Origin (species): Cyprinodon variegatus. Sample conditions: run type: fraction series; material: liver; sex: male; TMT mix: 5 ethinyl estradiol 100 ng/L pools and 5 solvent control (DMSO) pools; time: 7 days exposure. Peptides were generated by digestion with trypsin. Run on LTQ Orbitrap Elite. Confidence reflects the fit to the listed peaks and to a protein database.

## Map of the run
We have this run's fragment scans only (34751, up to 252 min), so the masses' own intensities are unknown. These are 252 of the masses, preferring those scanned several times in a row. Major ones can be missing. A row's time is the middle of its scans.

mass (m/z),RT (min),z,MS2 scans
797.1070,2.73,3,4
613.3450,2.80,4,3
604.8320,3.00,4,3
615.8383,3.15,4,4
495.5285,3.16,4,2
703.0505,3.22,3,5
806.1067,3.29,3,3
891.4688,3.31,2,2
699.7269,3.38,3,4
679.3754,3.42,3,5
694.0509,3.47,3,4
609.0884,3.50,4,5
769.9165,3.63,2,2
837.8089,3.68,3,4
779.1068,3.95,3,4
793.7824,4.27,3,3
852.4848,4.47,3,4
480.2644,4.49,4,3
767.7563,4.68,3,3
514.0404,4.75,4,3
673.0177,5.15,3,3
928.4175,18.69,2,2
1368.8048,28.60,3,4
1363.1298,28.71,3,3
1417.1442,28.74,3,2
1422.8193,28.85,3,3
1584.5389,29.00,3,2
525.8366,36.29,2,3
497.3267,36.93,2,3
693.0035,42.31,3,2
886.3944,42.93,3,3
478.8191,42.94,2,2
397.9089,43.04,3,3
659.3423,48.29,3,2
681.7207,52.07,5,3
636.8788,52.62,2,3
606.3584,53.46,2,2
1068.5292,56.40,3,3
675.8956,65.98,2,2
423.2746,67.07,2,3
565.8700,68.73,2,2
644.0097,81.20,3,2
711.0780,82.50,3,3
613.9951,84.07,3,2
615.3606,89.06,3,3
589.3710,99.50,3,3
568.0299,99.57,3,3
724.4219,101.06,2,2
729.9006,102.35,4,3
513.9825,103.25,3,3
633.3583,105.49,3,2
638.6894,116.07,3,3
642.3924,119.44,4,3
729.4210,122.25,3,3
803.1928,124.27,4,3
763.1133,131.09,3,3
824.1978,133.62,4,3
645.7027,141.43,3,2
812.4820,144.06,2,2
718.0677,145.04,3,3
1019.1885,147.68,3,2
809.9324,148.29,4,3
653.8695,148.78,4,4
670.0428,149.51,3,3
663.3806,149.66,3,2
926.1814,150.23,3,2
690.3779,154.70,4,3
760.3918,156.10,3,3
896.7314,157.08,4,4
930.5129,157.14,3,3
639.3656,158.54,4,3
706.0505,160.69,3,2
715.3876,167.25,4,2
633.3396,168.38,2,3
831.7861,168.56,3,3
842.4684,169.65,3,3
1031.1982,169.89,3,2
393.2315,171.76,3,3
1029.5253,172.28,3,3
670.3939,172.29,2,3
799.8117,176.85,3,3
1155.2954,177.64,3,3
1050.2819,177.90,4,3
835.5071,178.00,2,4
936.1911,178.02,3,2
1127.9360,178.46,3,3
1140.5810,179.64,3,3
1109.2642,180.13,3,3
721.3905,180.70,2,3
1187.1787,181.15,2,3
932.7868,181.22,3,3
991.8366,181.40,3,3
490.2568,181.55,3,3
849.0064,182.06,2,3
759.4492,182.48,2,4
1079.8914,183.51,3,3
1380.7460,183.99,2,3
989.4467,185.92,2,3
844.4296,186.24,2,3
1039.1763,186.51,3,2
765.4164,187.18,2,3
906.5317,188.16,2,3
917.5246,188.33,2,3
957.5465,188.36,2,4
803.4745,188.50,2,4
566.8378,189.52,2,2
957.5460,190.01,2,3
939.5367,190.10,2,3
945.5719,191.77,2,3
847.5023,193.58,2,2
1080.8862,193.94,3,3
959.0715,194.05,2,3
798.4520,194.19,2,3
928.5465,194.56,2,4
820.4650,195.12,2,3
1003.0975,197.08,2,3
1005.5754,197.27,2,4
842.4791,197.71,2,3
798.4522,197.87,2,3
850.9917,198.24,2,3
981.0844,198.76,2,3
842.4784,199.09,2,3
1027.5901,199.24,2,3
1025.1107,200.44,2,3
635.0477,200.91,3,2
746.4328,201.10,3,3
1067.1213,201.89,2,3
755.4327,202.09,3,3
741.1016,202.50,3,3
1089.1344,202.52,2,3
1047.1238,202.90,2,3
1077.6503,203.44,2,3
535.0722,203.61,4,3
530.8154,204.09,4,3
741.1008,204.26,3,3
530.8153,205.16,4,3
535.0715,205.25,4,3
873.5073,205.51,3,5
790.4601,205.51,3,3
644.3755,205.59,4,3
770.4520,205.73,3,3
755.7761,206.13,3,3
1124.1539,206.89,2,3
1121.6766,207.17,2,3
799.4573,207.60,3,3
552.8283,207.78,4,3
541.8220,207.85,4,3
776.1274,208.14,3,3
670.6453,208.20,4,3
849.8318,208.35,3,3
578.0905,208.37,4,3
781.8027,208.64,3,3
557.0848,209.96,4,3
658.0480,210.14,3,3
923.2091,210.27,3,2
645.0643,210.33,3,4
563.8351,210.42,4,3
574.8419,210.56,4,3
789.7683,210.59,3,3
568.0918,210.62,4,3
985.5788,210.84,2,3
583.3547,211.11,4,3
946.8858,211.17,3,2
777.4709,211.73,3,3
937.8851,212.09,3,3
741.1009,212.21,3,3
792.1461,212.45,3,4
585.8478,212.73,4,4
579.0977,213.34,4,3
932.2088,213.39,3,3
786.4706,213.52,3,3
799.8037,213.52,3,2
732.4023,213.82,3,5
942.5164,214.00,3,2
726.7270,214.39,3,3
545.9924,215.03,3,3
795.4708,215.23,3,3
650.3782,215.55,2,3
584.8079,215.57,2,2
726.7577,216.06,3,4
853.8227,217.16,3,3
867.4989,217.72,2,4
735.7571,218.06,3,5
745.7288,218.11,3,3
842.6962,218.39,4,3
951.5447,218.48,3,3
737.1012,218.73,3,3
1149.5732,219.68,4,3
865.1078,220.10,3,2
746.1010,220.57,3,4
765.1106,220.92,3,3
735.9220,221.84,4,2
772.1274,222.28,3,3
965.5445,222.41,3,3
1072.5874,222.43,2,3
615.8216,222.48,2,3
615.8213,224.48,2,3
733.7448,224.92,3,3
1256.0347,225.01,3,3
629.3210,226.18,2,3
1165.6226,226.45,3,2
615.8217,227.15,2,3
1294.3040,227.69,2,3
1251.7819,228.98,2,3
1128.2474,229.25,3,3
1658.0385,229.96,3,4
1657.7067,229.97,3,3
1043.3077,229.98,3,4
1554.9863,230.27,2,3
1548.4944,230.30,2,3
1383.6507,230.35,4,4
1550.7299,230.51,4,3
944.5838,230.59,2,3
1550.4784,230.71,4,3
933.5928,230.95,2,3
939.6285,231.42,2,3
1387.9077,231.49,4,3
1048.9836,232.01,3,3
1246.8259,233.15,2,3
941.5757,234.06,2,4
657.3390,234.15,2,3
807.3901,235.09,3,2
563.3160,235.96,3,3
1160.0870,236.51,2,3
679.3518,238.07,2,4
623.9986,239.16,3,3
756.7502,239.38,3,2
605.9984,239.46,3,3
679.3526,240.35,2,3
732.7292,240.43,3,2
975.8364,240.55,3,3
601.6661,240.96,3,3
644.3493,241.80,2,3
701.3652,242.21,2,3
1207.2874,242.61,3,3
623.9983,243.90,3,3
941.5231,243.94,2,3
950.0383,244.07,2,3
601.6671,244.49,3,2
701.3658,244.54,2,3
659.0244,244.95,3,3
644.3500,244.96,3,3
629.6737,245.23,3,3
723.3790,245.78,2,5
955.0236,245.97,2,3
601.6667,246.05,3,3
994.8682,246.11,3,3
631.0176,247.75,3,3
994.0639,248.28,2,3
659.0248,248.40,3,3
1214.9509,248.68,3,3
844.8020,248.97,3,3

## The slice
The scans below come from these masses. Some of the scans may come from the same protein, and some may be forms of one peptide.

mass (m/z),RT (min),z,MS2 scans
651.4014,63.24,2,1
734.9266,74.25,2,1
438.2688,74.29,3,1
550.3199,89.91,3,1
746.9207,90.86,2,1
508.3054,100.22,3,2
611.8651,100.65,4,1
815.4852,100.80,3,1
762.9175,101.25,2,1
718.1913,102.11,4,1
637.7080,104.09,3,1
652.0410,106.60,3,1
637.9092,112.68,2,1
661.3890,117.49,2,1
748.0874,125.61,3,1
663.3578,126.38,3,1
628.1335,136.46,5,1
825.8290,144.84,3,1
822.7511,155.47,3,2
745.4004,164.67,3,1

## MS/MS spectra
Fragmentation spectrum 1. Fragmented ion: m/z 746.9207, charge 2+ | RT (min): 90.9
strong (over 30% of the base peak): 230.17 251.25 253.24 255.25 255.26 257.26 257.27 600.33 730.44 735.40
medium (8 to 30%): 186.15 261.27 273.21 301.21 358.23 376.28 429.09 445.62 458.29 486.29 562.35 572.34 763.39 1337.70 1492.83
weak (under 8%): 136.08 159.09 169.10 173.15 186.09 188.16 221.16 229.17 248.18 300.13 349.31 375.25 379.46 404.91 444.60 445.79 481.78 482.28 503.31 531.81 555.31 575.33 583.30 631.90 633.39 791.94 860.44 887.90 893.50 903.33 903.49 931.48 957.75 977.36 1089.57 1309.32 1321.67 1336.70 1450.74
Sequences that fit:
  (tmt)-AGQNYPAWK(tmt) | high
Protein: START domain-containing protein 10 (A0A3Q2DM02)
Annotation:
mz,ion
376.28,y1+
562.35,y2+
633.39,y3+
730.44,y4+
893.50,y5+
301.21,b1+
358.23,b2+
486.29,b3+
600.33,b4+
763.39,b5+
860.44,b6+
931.48,b7+
583.30,b4-NH3+
273.21,a1+
458.29,a3+
572.34,a4+
735.40,a5+
903.49,a7+
1492.83,precursor+
300.13,internal GQN
136.08,Y immonium
159.09,W immonium
230.17,cleaved tag

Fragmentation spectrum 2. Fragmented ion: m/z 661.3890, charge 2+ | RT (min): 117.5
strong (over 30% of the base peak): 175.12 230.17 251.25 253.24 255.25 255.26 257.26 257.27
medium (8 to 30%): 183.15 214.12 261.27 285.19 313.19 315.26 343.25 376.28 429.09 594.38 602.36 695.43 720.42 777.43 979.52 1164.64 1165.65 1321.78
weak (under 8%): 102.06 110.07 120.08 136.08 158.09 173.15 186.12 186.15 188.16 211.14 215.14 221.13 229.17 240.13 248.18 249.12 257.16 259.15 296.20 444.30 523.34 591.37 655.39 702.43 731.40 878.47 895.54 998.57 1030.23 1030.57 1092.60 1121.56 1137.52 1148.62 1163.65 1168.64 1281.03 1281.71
Sequences that fit:
  (tmt)-LTFEGVTAVR | high
Protein: Cellular retinoic acid-binding protein 1 (A0A3Q2DP56)
Annotation:
mz,ion
175.12,y1+
602.36,y6+
731.40,y7+
878.47,y8+
979.52,y9+
343.25,b1+
444.30,b2+
591.37,b3+
720.42,b4+
777.43,b5+
158.09,y1-NH3+
257.16,y2-NH3+
1030.57,b8-H2O+
315.26,a1+
102.06,E immonium
120.08,F immonium
230.17,cleaved tag

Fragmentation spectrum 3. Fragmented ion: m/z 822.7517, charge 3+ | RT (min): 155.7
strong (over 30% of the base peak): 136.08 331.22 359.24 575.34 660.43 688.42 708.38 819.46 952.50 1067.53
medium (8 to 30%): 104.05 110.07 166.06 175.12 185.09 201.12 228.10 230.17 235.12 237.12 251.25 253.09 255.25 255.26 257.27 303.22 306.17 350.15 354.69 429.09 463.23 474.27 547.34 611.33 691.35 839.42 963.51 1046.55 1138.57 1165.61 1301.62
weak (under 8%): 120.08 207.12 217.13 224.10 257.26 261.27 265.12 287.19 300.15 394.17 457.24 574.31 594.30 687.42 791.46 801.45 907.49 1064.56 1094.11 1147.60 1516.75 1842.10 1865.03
Sequences that fit:
  (tmt)-TPFLMSGTTYADLMPHDLAR | high
Protein: Hydroxyacyl-CoA dehydrogenase trifunctional multienzyme complex subunit beta (A0A3Q2DRC6)
Annotation:
mz,ion
175.12,y1+
359.24,y3+
474.27,y4+
611.33,y5+
306.17,y5++
708.38,y6+
354.69,y6++
839.42,y7+
952.50,y8+
1067.53,y9+
1138.57,y10+
1301.62,y11+
331.22,b1+
575.34,b3+
688.42,b4+
819.46,b5+
963.51,b7+
1064.56,b8+
1165.61,b9+
457.24,y4-NH3+
594.30,y5-NH3+
691.35,y6-NH3+
801.45,b5-H2O+
1046.55,b8-H2O+
1147.60,b9-H2O+
303.22,a1+
547.34,a3+
660.43,a4+
791.46,a5+
207.12,internal PH-CO
235.12,internal PH
237.12,internal TY-CO
253.09,internal HD
265.12,internal TY
300.15,internal ADL
463.23,internal PHDL
104.05,M immonium
110.07,H immonium
120.08,F immonium
136.08,Y immonium
230.17,cleaved tag

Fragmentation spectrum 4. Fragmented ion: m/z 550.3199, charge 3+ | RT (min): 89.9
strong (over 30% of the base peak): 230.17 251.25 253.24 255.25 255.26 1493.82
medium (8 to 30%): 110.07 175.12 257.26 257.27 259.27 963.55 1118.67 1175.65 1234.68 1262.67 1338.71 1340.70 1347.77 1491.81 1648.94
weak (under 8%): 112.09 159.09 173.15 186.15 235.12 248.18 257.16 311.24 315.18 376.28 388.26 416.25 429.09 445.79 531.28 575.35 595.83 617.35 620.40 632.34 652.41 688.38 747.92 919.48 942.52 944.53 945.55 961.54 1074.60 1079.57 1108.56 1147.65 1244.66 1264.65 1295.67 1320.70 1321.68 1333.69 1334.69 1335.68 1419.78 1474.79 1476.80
Sequences that fit:
  (tmt)-WDGK(tmt)ETSLVR | high
Protein: Cellular retinoic acid-binding protein 1 (A0A3Q2DP56)
Annotation:
mz,ion
175.12,y1+
575.35,y5+
1118.67,y8+
617.35,y9++
416.25,b1+
531.28,b2+
945.55,b4+
1074.60,b5+
1175.65,b6+
1262.67,b7+
688.38,b8++
257.16,y2-NH3+
1244.66,b7-H2O+
388.26,a1+
1147.65,a6+
1234.68,a7+
1648.94,precursor+
112.09,R-NH3 immonium
159.09,W immonium
230.17,cleaved tag

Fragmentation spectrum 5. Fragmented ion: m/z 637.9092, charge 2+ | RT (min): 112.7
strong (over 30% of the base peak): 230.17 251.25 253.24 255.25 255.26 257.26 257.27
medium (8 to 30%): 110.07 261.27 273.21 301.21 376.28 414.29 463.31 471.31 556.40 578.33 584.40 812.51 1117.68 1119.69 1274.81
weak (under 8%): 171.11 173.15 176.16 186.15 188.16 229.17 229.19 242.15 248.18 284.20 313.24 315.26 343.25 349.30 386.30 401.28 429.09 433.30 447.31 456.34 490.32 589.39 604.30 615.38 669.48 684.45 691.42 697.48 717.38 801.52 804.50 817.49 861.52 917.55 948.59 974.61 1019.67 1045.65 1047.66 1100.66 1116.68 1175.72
Sequences that fit:
  (tmt)-ALGLIDSK(tmt) | high
Protein: Vinculin (A0A3Q2EI91)
Annotation:
mz,ion
376.28,y1+
463.31,y2+
578.33,y3+
691.42,y4+
804.50,y5+
861.52,y6+
974.61,y7+
301.21,b1+
414.29,b2+
471.31,b3+
584.40,b4+
697.48,b5+
812.51,b6+
273.21,a1+
386.30,a2+
556.40,a4+
669.48,a5+
1274.81,precursor+
284.20,internal LGL
230.17,cleaved tag
Further peaks fit a co-eluting peptide: (tmt)-K(tmt)VDFVAGLHTIC(cam)GAGDAK(tmt) (4+, m/z 637.37): y2+ 447.31, b3+ 801.52, b4+ 948.59, b5+ 1047.66, b7+ 1175.72

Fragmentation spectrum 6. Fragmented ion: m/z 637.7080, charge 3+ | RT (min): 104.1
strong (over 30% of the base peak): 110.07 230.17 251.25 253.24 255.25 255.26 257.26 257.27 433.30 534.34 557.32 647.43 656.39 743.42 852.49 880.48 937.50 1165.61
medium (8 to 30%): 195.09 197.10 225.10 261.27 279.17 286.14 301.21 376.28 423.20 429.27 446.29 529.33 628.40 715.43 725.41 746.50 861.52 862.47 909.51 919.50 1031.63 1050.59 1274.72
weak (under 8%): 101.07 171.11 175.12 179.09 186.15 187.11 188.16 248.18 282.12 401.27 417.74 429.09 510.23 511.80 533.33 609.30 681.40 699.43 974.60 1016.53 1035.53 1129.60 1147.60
Sequences that fit:
  (tmt)-AQQVSHGLDVLTGK(tmt) | high
Protein: Vinculin (A0A3Q2EI91)
Annotation:
mz,ion
376.28,y1+
433.30,y2+
534.34,y3+
647.43,y4+
746.50,y5+
861.52,y6+
974.60,y7+
1031.63,y8+
301.21,b1+
429.27,b2+
557.32,b3+
656.39,b4+
743.42,b5+
880.48,b6+
937.50,b7+
1050.59,b8+
1165.61,b9+
725.41,b5-H2O+
862.47,b6-H2O+
919.50,b7-H2O+
1147.60,b9-H2O+
401.27,a2+
529.33,a3+
628.40,a4+
715.43,a5+
852.49,a6+
909.51,a7+
171.11,internal GL
187.11,internal VS
195.09,internal HG
197.10,internal SH-CO
225.10,internal SH
282.12,internal SHG
286.14,internal GLD
423.20,internal HGLD
101.07,Q immonium
110.07,H immonium
230.17,cleaved tag

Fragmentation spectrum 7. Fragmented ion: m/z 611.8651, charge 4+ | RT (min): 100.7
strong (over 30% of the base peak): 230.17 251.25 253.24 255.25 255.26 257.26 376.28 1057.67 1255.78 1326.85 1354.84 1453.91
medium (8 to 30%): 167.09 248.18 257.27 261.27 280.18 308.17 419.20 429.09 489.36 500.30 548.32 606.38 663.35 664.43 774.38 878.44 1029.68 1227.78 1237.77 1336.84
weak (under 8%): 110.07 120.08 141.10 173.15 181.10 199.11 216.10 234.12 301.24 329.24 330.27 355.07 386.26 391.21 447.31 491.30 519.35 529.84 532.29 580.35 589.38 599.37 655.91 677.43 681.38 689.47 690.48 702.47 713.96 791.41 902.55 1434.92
Sequences that fit:
  (tmt)-VGNVTK(tmt)PTVVISQDGDK(tmt) | high
Protein: Cellular retinoic acid-binding protein 1 (A0A3Q2DP56)
Annotation:
mz,ion
376.28,y1+
491.30,y2+
548.32,y3+
663.35,y4+
791.41,y5+
878.44,y6+
329.24,b1+
386.26,b2+
500.30,b3+
599.37,b4+
1057.67,b6+
1255.78,b8+
1354.84,b9+
1453.91,b10+
774.38,y5-NH3+
1237.77,b8-H2O+
1336.84,b9-H2O+
301.24,a1+
1029.68,a6+
1227.78,a8+
1326.85,a9+
181.10,internal PT-H2O
199.11,internal PT
216.10,internal SQ
230.17,cleaved tag

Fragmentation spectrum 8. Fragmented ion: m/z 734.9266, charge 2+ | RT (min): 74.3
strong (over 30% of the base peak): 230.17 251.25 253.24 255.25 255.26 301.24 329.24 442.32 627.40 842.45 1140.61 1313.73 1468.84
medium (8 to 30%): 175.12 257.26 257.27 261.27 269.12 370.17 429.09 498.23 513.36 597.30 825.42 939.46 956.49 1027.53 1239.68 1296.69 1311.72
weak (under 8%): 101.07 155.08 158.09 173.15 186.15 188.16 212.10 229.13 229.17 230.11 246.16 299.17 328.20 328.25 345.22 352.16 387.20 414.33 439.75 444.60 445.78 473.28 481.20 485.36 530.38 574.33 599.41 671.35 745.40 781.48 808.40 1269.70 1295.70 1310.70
Sequences that fit:
  (tmt)-VLANPGNTQVAR | high
Protein: Importin N-terminal domain-containing protein (A0A3Q2CWW3)
Annotation:
mz,ion
175.12,y1+
246.16,y2+
345.22,y3+
473.28,y4+
574.33,y5+
745.40,y7+
842.45,y8+
956.49,y9+
1027.53,y10+
1140.61,y11+
329.24,b1+
442.32,b2+
513.36,b3+
627.40,b4+
781.48,b6+
158.09,y1-NH3+
229.13,y2-NH3+
328.20,y3-NH3+
671.35,y6-NH3+
825.42,y8-NH3+
939.46,y9-NH3+
301.24,a1+
414.33,a2+
485.36,a3+
599.41,a4+
1468.84,precursor+
269.12,internal NPG
299.17,internal LAN
370.17,internal PGNT
498.23,internal PGNTQ
597.30,internal PGNTQV
101.07,Q immonium
230.17,cleaved tag

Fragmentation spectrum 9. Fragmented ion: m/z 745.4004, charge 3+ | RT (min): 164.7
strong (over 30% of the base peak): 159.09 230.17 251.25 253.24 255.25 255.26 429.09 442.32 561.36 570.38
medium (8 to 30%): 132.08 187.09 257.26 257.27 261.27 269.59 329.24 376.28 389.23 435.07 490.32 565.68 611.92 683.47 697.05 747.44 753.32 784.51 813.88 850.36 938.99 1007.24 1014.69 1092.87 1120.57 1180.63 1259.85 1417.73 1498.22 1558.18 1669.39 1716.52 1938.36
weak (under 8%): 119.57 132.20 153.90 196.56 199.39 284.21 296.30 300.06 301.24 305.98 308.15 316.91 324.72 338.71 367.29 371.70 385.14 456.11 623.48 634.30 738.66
Sequences that fit:
  (tmt)-VLQLTSWDEDAWANK(tmt) | high
Protein: Vinculin (A0A3Q2EI91)
Annotation:
mz,ion
376.28,y1+
490.32,y2+
561.36,y3+
747.44,y4+
329.24,b1+
442.32,b2+
570.38,b3+
683.47,b4+
784.51,b5+
301.24,a1+
159.09,W immonium
230.17,cleaved tag

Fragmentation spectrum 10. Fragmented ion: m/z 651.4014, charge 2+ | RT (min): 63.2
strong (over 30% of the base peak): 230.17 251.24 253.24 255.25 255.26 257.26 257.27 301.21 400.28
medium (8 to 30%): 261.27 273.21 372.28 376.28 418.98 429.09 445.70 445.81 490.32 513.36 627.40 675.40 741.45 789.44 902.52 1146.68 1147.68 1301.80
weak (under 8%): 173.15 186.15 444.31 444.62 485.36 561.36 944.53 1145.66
Sequences that fit:
  (tmt)-AVINNANK(tmt) | high
Protein: a variant or close relative of Spectrin beta, non-erythrocytic 1 (A0A3Q2FLU7)
Annotation:
mz,ion
376.28,y1+
490.32,y2+
561.36,y3+
675.40,y4+
789.44,y5+
902.52,y6+
301.21,b1+
400.28,b2+
513.36,b3+
627.40,b4+
741.45,b5+
273.21,a1+
372.28,a2+
485.36,a3+
1301.80,precursor+
230.17,cleaved tag

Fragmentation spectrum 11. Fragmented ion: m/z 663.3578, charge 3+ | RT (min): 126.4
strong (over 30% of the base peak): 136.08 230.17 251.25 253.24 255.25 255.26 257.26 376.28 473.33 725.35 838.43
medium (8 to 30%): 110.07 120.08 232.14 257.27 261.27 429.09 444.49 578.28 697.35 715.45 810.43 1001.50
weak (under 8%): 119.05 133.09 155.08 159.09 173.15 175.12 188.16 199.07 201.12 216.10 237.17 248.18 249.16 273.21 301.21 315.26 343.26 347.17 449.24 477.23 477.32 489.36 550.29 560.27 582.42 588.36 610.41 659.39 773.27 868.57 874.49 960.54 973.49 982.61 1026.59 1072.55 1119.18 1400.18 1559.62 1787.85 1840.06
Sequences that fit:
  (tmt)-SC(cam)TFIYLSQADPK(tmt) | high
Protein: START domain-containing protein 10 (A0A3Q2DM02)
Annotation:
mz,ion
376.28,y1+
473.33,y2+
237.17,y2++
588.36,y3+
659.39,y4+
874.49,y6+
477.23,b2+
578.28,b3+
725.35,b4+
838.43,b5+
1001.50,b6+
560.27,b3-H2O+
449.24,a2+
550.29,a3+
697.35,a4+
810.43,a5+
120.08,F immonium
136.08,Y immonium
230.17,cleaved tag

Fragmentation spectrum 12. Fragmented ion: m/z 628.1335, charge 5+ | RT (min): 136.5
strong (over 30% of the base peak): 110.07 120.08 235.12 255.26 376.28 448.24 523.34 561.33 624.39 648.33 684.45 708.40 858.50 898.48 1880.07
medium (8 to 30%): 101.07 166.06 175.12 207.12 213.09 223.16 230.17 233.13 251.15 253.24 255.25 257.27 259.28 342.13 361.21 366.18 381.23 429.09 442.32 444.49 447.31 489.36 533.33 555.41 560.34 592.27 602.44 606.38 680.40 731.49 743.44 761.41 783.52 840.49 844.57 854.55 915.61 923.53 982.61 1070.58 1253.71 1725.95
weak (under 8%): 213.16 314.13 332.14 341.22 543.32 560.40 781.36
Sequences that fit:
  (tmt)-MSIFPYSAVHIDPEIHPDPHTFK(tmt) | fairly high
Protein: Cytochrome P450 family 8 subfamily B member 1, tandem duplicate 2 (A0A3Q2ECB1)
Annotation:
mz,ion
376.28,y1+
523.34,y2+
624.39,y3+
381.23,y4++
858.50,y5+
1070.58,y7+
361.21,b1+
448.24,b2+
561.33,b3+
708.40,b4+
606.38,y3-H2O+
743.44,y4-H2O+
840.49,y5-H2O+
543.32,b3-H2O+
533.33,a3+
680.40,a4+
207.12,internal HP-CO
213.09,internal DP
223.16,internal HI-CO
235.12,internal HP
251.15,internal HI
342.13,internal DPE
366.18,internal HID
110.07,H immonium
120.08,F immonium
230.17,cleaved tag

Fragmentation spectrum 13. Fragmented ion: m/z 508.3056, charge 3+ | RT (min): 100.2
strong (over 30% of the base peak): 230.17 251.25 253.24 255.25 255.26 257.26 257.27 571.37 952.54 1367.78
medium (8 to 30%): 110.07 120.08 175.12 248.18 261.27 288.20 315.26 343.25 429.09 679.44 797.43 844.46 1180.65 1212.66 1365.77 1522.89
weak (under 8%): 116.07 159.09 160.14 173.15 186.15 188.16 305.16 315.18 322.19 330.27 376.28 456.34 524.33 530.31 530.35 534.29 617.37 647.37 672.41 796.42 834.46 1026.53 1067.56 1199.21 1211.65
Sequences that fit:
  (tmt)-LLDTGDK(tmt)FR | high
Protein: Spectrin beta, non-erythrocytic 1 (A0A3Q2FLU7)
Annotation:
mz,ion
175.12,y1+
322.19,y2+
679.44,y3+
952.54,y6+
1067.56,y7+
534.29,y7++
1180.65,y8+
343.25,b1+
456.34,b2+
571.37,b3+
672.41,b4+
844.46,b6+
305.16,y2-NH3+
834.46,y5-NH3+
315.26,a1+
1522.89,precursor+
530.31,internal GDK(tmt)
120.08,F immonium
230.17,cleaved tag

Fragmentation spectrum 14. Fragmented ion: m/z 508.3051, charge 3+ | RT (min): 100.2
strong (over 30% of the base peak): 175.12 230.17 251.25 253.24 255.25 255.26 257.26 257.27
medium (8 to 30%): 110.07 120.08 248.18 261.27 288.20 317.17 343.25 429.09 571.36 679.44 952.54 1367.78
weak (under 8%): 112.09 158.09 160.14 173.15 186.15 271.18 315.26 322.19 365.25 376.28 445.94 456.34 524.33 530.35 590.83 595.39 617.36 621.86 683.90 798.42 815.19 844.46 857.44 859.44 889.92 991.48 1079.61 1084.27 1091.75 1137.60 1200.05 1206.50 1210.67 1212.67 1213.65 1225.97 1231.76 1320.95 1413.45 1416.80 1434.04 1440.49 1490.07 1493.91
Same precursor as scan 13 and at about the same time. Shared peaks include that scan's b1+, b2+, b3+, b6+, y1+, y2+, y3+ and y6+.
Sequences that fit:
  (tmt)-LLDTGDK(tmt)FR | high
Protein: Spectrin beta, non-erythrocytic 1 (A0A3Q2FLU7)
Annotation:
mz,ion
175.12,y1+
322.19,y2+
679.44,y3+
952.54,y6+
590.83,y8++
343.25,b1+
456.34,b2+
571.36,b3+
844.46,b6+
158.09,y1-NH3+
315.26,a1+
112.09,R-NH3 immonium
120.08,F immonium
230.17,cleaved tag

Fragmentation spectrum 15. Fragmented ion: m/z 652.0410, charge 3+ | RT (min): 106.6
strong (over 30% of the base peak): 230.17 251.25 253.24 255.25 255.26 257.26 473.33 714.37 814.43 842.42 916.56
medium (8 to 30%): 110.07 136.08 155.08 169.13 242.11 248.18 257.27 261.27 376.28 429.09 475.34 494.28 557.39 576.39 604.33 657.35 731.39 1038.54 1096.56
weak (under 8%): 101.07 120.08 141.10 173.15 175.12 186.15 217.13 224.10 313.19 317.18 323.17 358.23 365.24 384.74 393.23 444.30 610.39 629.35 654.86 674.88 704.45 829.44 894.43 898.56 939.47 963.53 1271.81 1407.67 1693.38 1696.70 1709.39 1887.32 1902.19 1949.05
Sequences that fit:
  (tmt)-TLIFDGSVNPAHPK(tmt) | low
Protein: Protein-serine/threonine kinase (A0A3Q2E9Q5), if the peptide is right
Annotation:
mz,ion
376.28,y1+
473.33,y2+
610.39,y3+
444.30,b2+
557.39,b3+
704.45,b4+
963.53,b7+
110.07,H immonium
120.08,F immonium
230.17,cleaved tag

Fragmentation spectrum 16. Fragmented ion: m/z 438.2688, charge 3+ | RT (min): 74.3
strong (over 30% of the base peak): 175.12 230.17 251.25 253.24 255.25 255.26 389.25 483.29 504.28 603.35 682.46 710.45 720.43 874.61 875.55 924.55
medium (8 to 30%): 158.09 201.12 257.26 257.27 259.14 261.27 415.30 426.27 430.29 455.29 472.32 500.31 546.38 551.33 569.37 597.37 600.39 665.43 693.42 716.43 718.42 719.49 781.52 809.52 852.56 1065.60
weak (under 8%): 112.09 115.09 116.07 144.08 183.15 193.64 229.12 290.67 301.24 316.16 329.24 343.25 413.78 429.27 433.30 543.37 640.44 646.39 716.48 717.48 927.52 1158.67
Sequences that fit:
  (tmt)-RGGPLVDLTR | high
Protein: Cytochrome P450 family 8 subfamily B member 1, tandem duplicate 2 (A0A3Q2ECB1)
Annotation:
mz,ion
175.12,y1+
389.25,y3+
504.28,y4+
603.35,y5+
716.43,y6+
927.52,y9+
193.64,b1++
500.31,b3+
597.37,b4+
710.45,b5+
809.52,b6+
924.55,b7+
158.09,y1-NH3+
259.14,y2-NH3+
426.27,b2-NH3+
483.29,b3-NH3+
290.67,b4-NH3++
693.42,b5-NH3+
415.30,a2+
472.32,a3+
569.37,a4+
682.46,a5+
781.52,a6+
201.12,internal DL-CO
229.12,internal DL
112.09,R-NH3 immonium
230.17,cleaved tag

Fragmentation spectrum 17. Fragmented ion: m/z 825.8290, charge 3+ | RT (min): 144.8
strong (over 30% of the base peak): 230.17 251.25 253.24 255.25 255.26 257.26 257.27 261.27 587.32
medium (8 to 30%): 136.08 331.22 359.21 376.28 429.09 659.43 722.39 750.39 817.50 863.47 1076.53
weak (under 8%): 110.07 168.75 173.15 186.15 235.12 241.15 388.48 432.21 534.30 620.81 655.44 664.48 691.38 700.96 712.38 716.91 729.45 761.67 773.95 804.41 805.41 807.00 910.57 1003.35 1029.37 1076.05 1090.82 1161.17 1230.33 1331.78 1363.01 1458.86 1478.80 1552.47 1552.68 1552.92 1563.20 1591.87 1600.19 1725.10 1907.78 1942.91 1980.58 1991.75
Sequences that fit:
  (tmt)-EIDYLPDK(tmt)LLGTPSVK(tmt) | high
Protein: Protein-serine/threonine kinase (A0A3Q2E9Q5)
Annotation:
mz,ion
376.28,y1+
659.43,y4+
817.50,y6+
700.96,y9++
807.00,y11++
359.21,b1+
587.32,b3+
750.39,b4+
863.47,b5+
716.91,b8++
331.22,a1+
722.39,a4+
136.08,Y immonium
230.17,cleaved tag

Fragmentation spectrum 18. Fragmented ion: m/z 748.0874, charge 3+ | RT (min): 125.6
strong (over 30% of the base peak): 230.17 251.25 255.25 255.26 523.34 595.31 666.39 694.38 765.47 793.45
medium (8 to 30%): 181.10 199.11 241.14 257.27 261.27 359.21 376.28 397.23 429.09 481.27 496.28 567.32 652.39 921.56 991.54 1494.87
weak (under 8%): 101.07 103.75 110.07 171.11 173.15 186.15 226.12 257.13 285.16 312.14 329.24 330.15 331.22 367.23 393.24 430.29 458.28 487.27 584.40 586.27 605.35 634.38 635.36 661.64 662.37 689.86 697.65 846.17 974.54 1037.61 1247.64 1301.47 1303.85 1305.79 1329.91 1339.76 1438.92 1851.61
Sequences that fit:
  (tmt)-HNNVVPTMAQGVLEFK(tmt) | high
Protein: Protein-serine/threonine kinase (A0A3Q2E9Q5)
Annotation:
mz,ion
376.28,y1+
523.34,y2+
652.39,y3+
765.47,y4+
921.56,y6+
367.23,b1+
481.27,b2+
241.14,b2++
595.31,b3+
694.38,b4+
793.45,b5+
397.23,b5++
496.28,b7++
689.86,b11++
634.38,y3-H2O+
635.36,y3-NH3+
487.27,b7-H2O++
567.32,a3+
666.39,a4+
171.11,internal PT-CO
181.10,internal PT-H2O
199.11,internal PT
257.13,internal AQG
285.16,internal QGV
312.14,internal PTM-H2O
330.15,internal PTM
586.27,internal PTMAQG
101.07,Q immonium
110.07,H immonium
230.17,cleaved tag

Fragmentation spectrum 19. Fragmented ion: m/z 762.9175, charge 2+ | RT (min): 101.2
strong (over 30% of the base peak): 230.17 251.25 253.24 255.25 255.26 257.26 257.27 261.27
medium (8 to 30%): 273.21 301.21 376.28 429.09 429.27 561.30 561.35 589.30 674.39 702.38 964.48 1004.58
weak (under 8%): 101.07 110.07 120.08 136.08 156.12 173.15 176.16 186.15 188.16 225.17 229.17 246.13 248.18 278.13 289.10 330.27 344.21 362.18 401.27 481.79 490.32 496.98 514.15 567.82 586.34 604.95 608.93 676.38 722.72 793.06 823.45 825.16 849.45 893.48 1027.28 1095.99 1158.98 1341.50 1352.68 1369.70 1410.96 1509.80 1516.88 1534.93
Sequences that fit:
  (tmt)-AQC(cam)LFDANK(tmt) | high
Protein: Spectrin beta, non-erythrocytic 1 (A0A3Q2FLU7)
Annotation:
mz,ion
376.28,y1+
490.32,y2+
561.35,y3+
676.38,y4+
823.45,y5+
301.21,b1+
429.27,b2+
589.30,b3+
702.38,b4+
849.45,b5+
964.48,b6+
273.21,a1+
401.27,a2+
561.30,a3+
674.39,a4+
101.07,Q immonium
120.08,F immonium
230.17,cleaved tag

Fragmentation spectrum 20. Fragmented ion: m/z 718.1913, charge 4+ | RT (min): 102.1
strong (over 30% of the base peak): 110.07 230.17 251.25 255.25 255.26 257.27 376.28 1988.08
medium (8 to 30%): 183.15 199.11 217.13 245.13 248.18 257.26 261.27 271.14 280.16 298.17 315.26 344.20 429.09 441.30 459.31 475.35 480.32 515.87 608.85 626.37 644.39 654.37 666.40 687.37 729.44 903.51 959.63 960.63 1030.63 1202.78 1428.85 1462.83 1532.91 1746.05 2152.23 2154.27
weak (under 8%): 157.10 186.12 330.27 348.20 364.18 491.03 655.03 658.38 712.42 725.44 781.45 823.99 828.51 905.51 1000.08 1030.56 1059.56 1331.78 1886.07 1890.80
Sequences that fit:
  VGNVTK(tmt)PTVVISQDGDK(tmt)VVVK(tmt) | fairly high
Protein: Cellular retinoic acid-binding protein 1 (A0A3Q2DP56)
Annotation:
mz,ion
376.28,y1+
475.35,y2+
515.87,y5++
1202.78,y7+
1532.91,y10+
157.10,b2+
271.14,b3+
828.51,b6+
1428.85,y9-NH3+
230.17,cleaved tag

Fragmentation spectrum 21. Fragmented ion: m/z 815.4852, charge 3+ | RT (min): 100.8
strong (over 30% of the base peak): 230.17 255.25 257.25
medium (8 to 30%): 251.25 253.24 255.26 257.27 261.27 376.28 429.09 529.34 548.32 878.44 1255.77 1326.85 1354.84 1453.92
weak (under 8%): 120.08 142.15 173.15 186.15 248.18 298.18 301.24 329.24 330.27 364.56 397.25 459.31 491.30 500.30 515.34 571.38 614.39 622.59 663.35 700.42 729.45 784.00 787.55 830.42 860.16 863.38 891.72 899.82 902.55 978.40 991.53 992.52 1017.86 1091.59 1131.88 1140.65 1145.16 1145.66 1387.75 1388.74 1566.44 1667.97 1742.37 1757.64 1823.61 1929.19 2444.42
Same neutral mass as scan 7, at another charge and at about the same time. Shared peaks include scan 7's b8+, b9+, b10+, y1+, y2+, y3+, y4+ and y6+.
Sequences that fit:
  (tmt)-VGNVTK(tmt)PTVVISQDGDK(tmt) | high
Protein: Cellular retinoic acid-binding protein 1 (A0A3Q2DP56)
Annotation:
mz,ion
376.28,y1+
491.30,y2+
548.32,y3+
663.35,y4+
878.44,y6+
991.53,y7+
1387.75,y11+
329.24,b1+
500.30,b3+
700.42,b5+
529.34,b6++
1255.77,b8+
1354.84,b9+
1453.92,b10+
784.00,b11++
301.24,a1+
1326.85,a9+
2444.42,precursor+
298.18,internal PTV
397.25,internal PTVV
230.17,cleaved tag

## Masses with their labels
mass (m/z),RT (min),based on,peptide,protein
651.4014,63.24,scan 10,(tmt)-AVINNANK(tmt),"a variant or close relative of Spectrin beta, non-erythrocytic 1 (A0A3Q2FLU7)"
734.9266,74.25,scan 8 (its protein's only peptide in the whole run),(tmt)-VLANPGNTQVAR,Importin N-terminal domain-containing protein (A0A3Q2CWW3) (rests on one peptide)
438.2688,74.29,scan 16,(tmt)-RGGPLVDLTR,"Cytochrome P450 family 8 subfamily B member 1, tandem duplicate 2 (A0A3Q2ECB1)"
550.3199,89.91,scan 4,(tmt)-WDGK(tmt)ETSLVR,Cellular retinoic acid-binding protein 1 (A0A3Q2DP56)
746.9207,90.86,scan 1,(tmt)-AGQNYPAWK(tmt),START domain-containing protein 10 (A0A3Q2DM02)
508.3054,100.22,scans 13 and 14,(tmt)-LLDTGDK(tmt)FR,"Spectrin beta, non-erythrocytic 1 (A0A3Q2FLU7)"
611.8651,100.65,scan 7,(tmt)-VGNVTK(tmt)PTVVISQDGDK(tmt),Cellular retinoic acid-binding protein 1 (A0A3Q2DP56)
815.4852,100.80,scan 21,(tmt)-VGNVTK(tmt)PTVVISQDGDK(tmt),Cellular retinoic acid-binding protein 1 (A0A3Q2DP56)
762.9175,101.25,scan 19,(tmt)-AQC(cam)LFDANK(tmt),"Spectrin beta, non-erythrocytic 1 (A0A3Q2FLU7)"
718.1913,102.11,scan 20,VGNVTK(tmt)PTVVISQDGDK(tmt)VVVK(tmt),Cellular retinoic acid-binding protein 1 (A0A3Q2DP56)
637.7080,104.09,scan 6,(tmt)-AQQVSHGLDVLTGK(tmt),Vinculin (A0A3Q2EI91)
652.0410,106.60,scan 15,(tmt)-TLIFDGSVNPAHPK(tmt) (uncertain),"Protein-serine/threonine kinase (A0A3Q2E9Q5), if the peptide is right"
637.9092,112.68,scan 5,(tmt)-ALGLIDSK(tmt),Vinculin (A0A3Q2EI91)
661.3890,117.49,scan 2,(tmt)-LTFEGVTAVR,Cellular retinoic acid-binding protein 1 (A0A3Q2DP56)
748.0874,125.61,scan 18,(tmt)-HNNVVPTMAQGVLEFK(tmt),Protein-serine/threonine kinase (A0A3Q2E9Q5)
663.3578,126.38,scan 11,(tmt)-SC(cam)TFIYLSQADPK(tmt),START domain-containing protein 10 (A0A3Q2DM02)
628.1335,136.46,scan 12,(tmt)-MSIFPYSAVHIDPEIHPDPHTFK(tmt),"Cytochrome P450 family 8 subfamily B member 1, tandem duplicate 2 (A0A3Q2ECB1)"
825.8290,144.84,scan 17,(tmt)-EIDYLPDK(tmt)LLGTPSVK(tmt),Protein-serine/threonine kinase (A0A3Q2E9Q5)
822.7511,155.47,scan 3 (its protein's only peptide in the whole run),(tmt)-TPFLMSGTTYADLMPHDLAR,Hydroxyacyl-CoA dehydrogenase trifunctional multienzyme complex subunit beta (A0A3Q2DRC6) (rests on one peptide)
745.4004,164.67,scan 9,(tmt)-VLQLTSWDEDAWANK(tmt),Vinculin (A0A3Q2EI91)

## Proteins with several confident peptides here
- Scans 1 and 11: 2 peptides of START domain-containing protein 10 (A0A3Q2DM02). These scans cover residues 168-180 and 206-214 of its 266 residues.
- Scans 2, 4, 7, 20 and 21: 4 peptides of Cellular retinoic acid-binding protein 1 (A0A3Q2DP56). These scans cover residues 33-53, 98-107 and 118-127 of its 132 residues.
- Scans 5, 6 and 9: 3 peptides of Vinculin (A0A3Q2EI91). These scans cover residues 247-261, 269-276 and 353-366 of its 1066 residues.
- Scans 10, 13, 14 and 19: 3 peptides of Spectrin beta, non-erythrocytic 1 (A0A3Q2FLU7) or of its close relatives.
- Scans 12 and 16: 2 peptides of Cytochrome P450 family 8 subfamily B member 1, tandem duplicate 2 (A0A3Q2ECB1). These scans cover residues 343-352 and 403-425 of its 520 residues.
- Scans 17 and 18: 2 peptides of Protein-serine/threonine kinase (A0A3Q2E9Q5). These scans cover residues 67-82 and 123-138 of its 410 residues. Scan 15 may belong here too.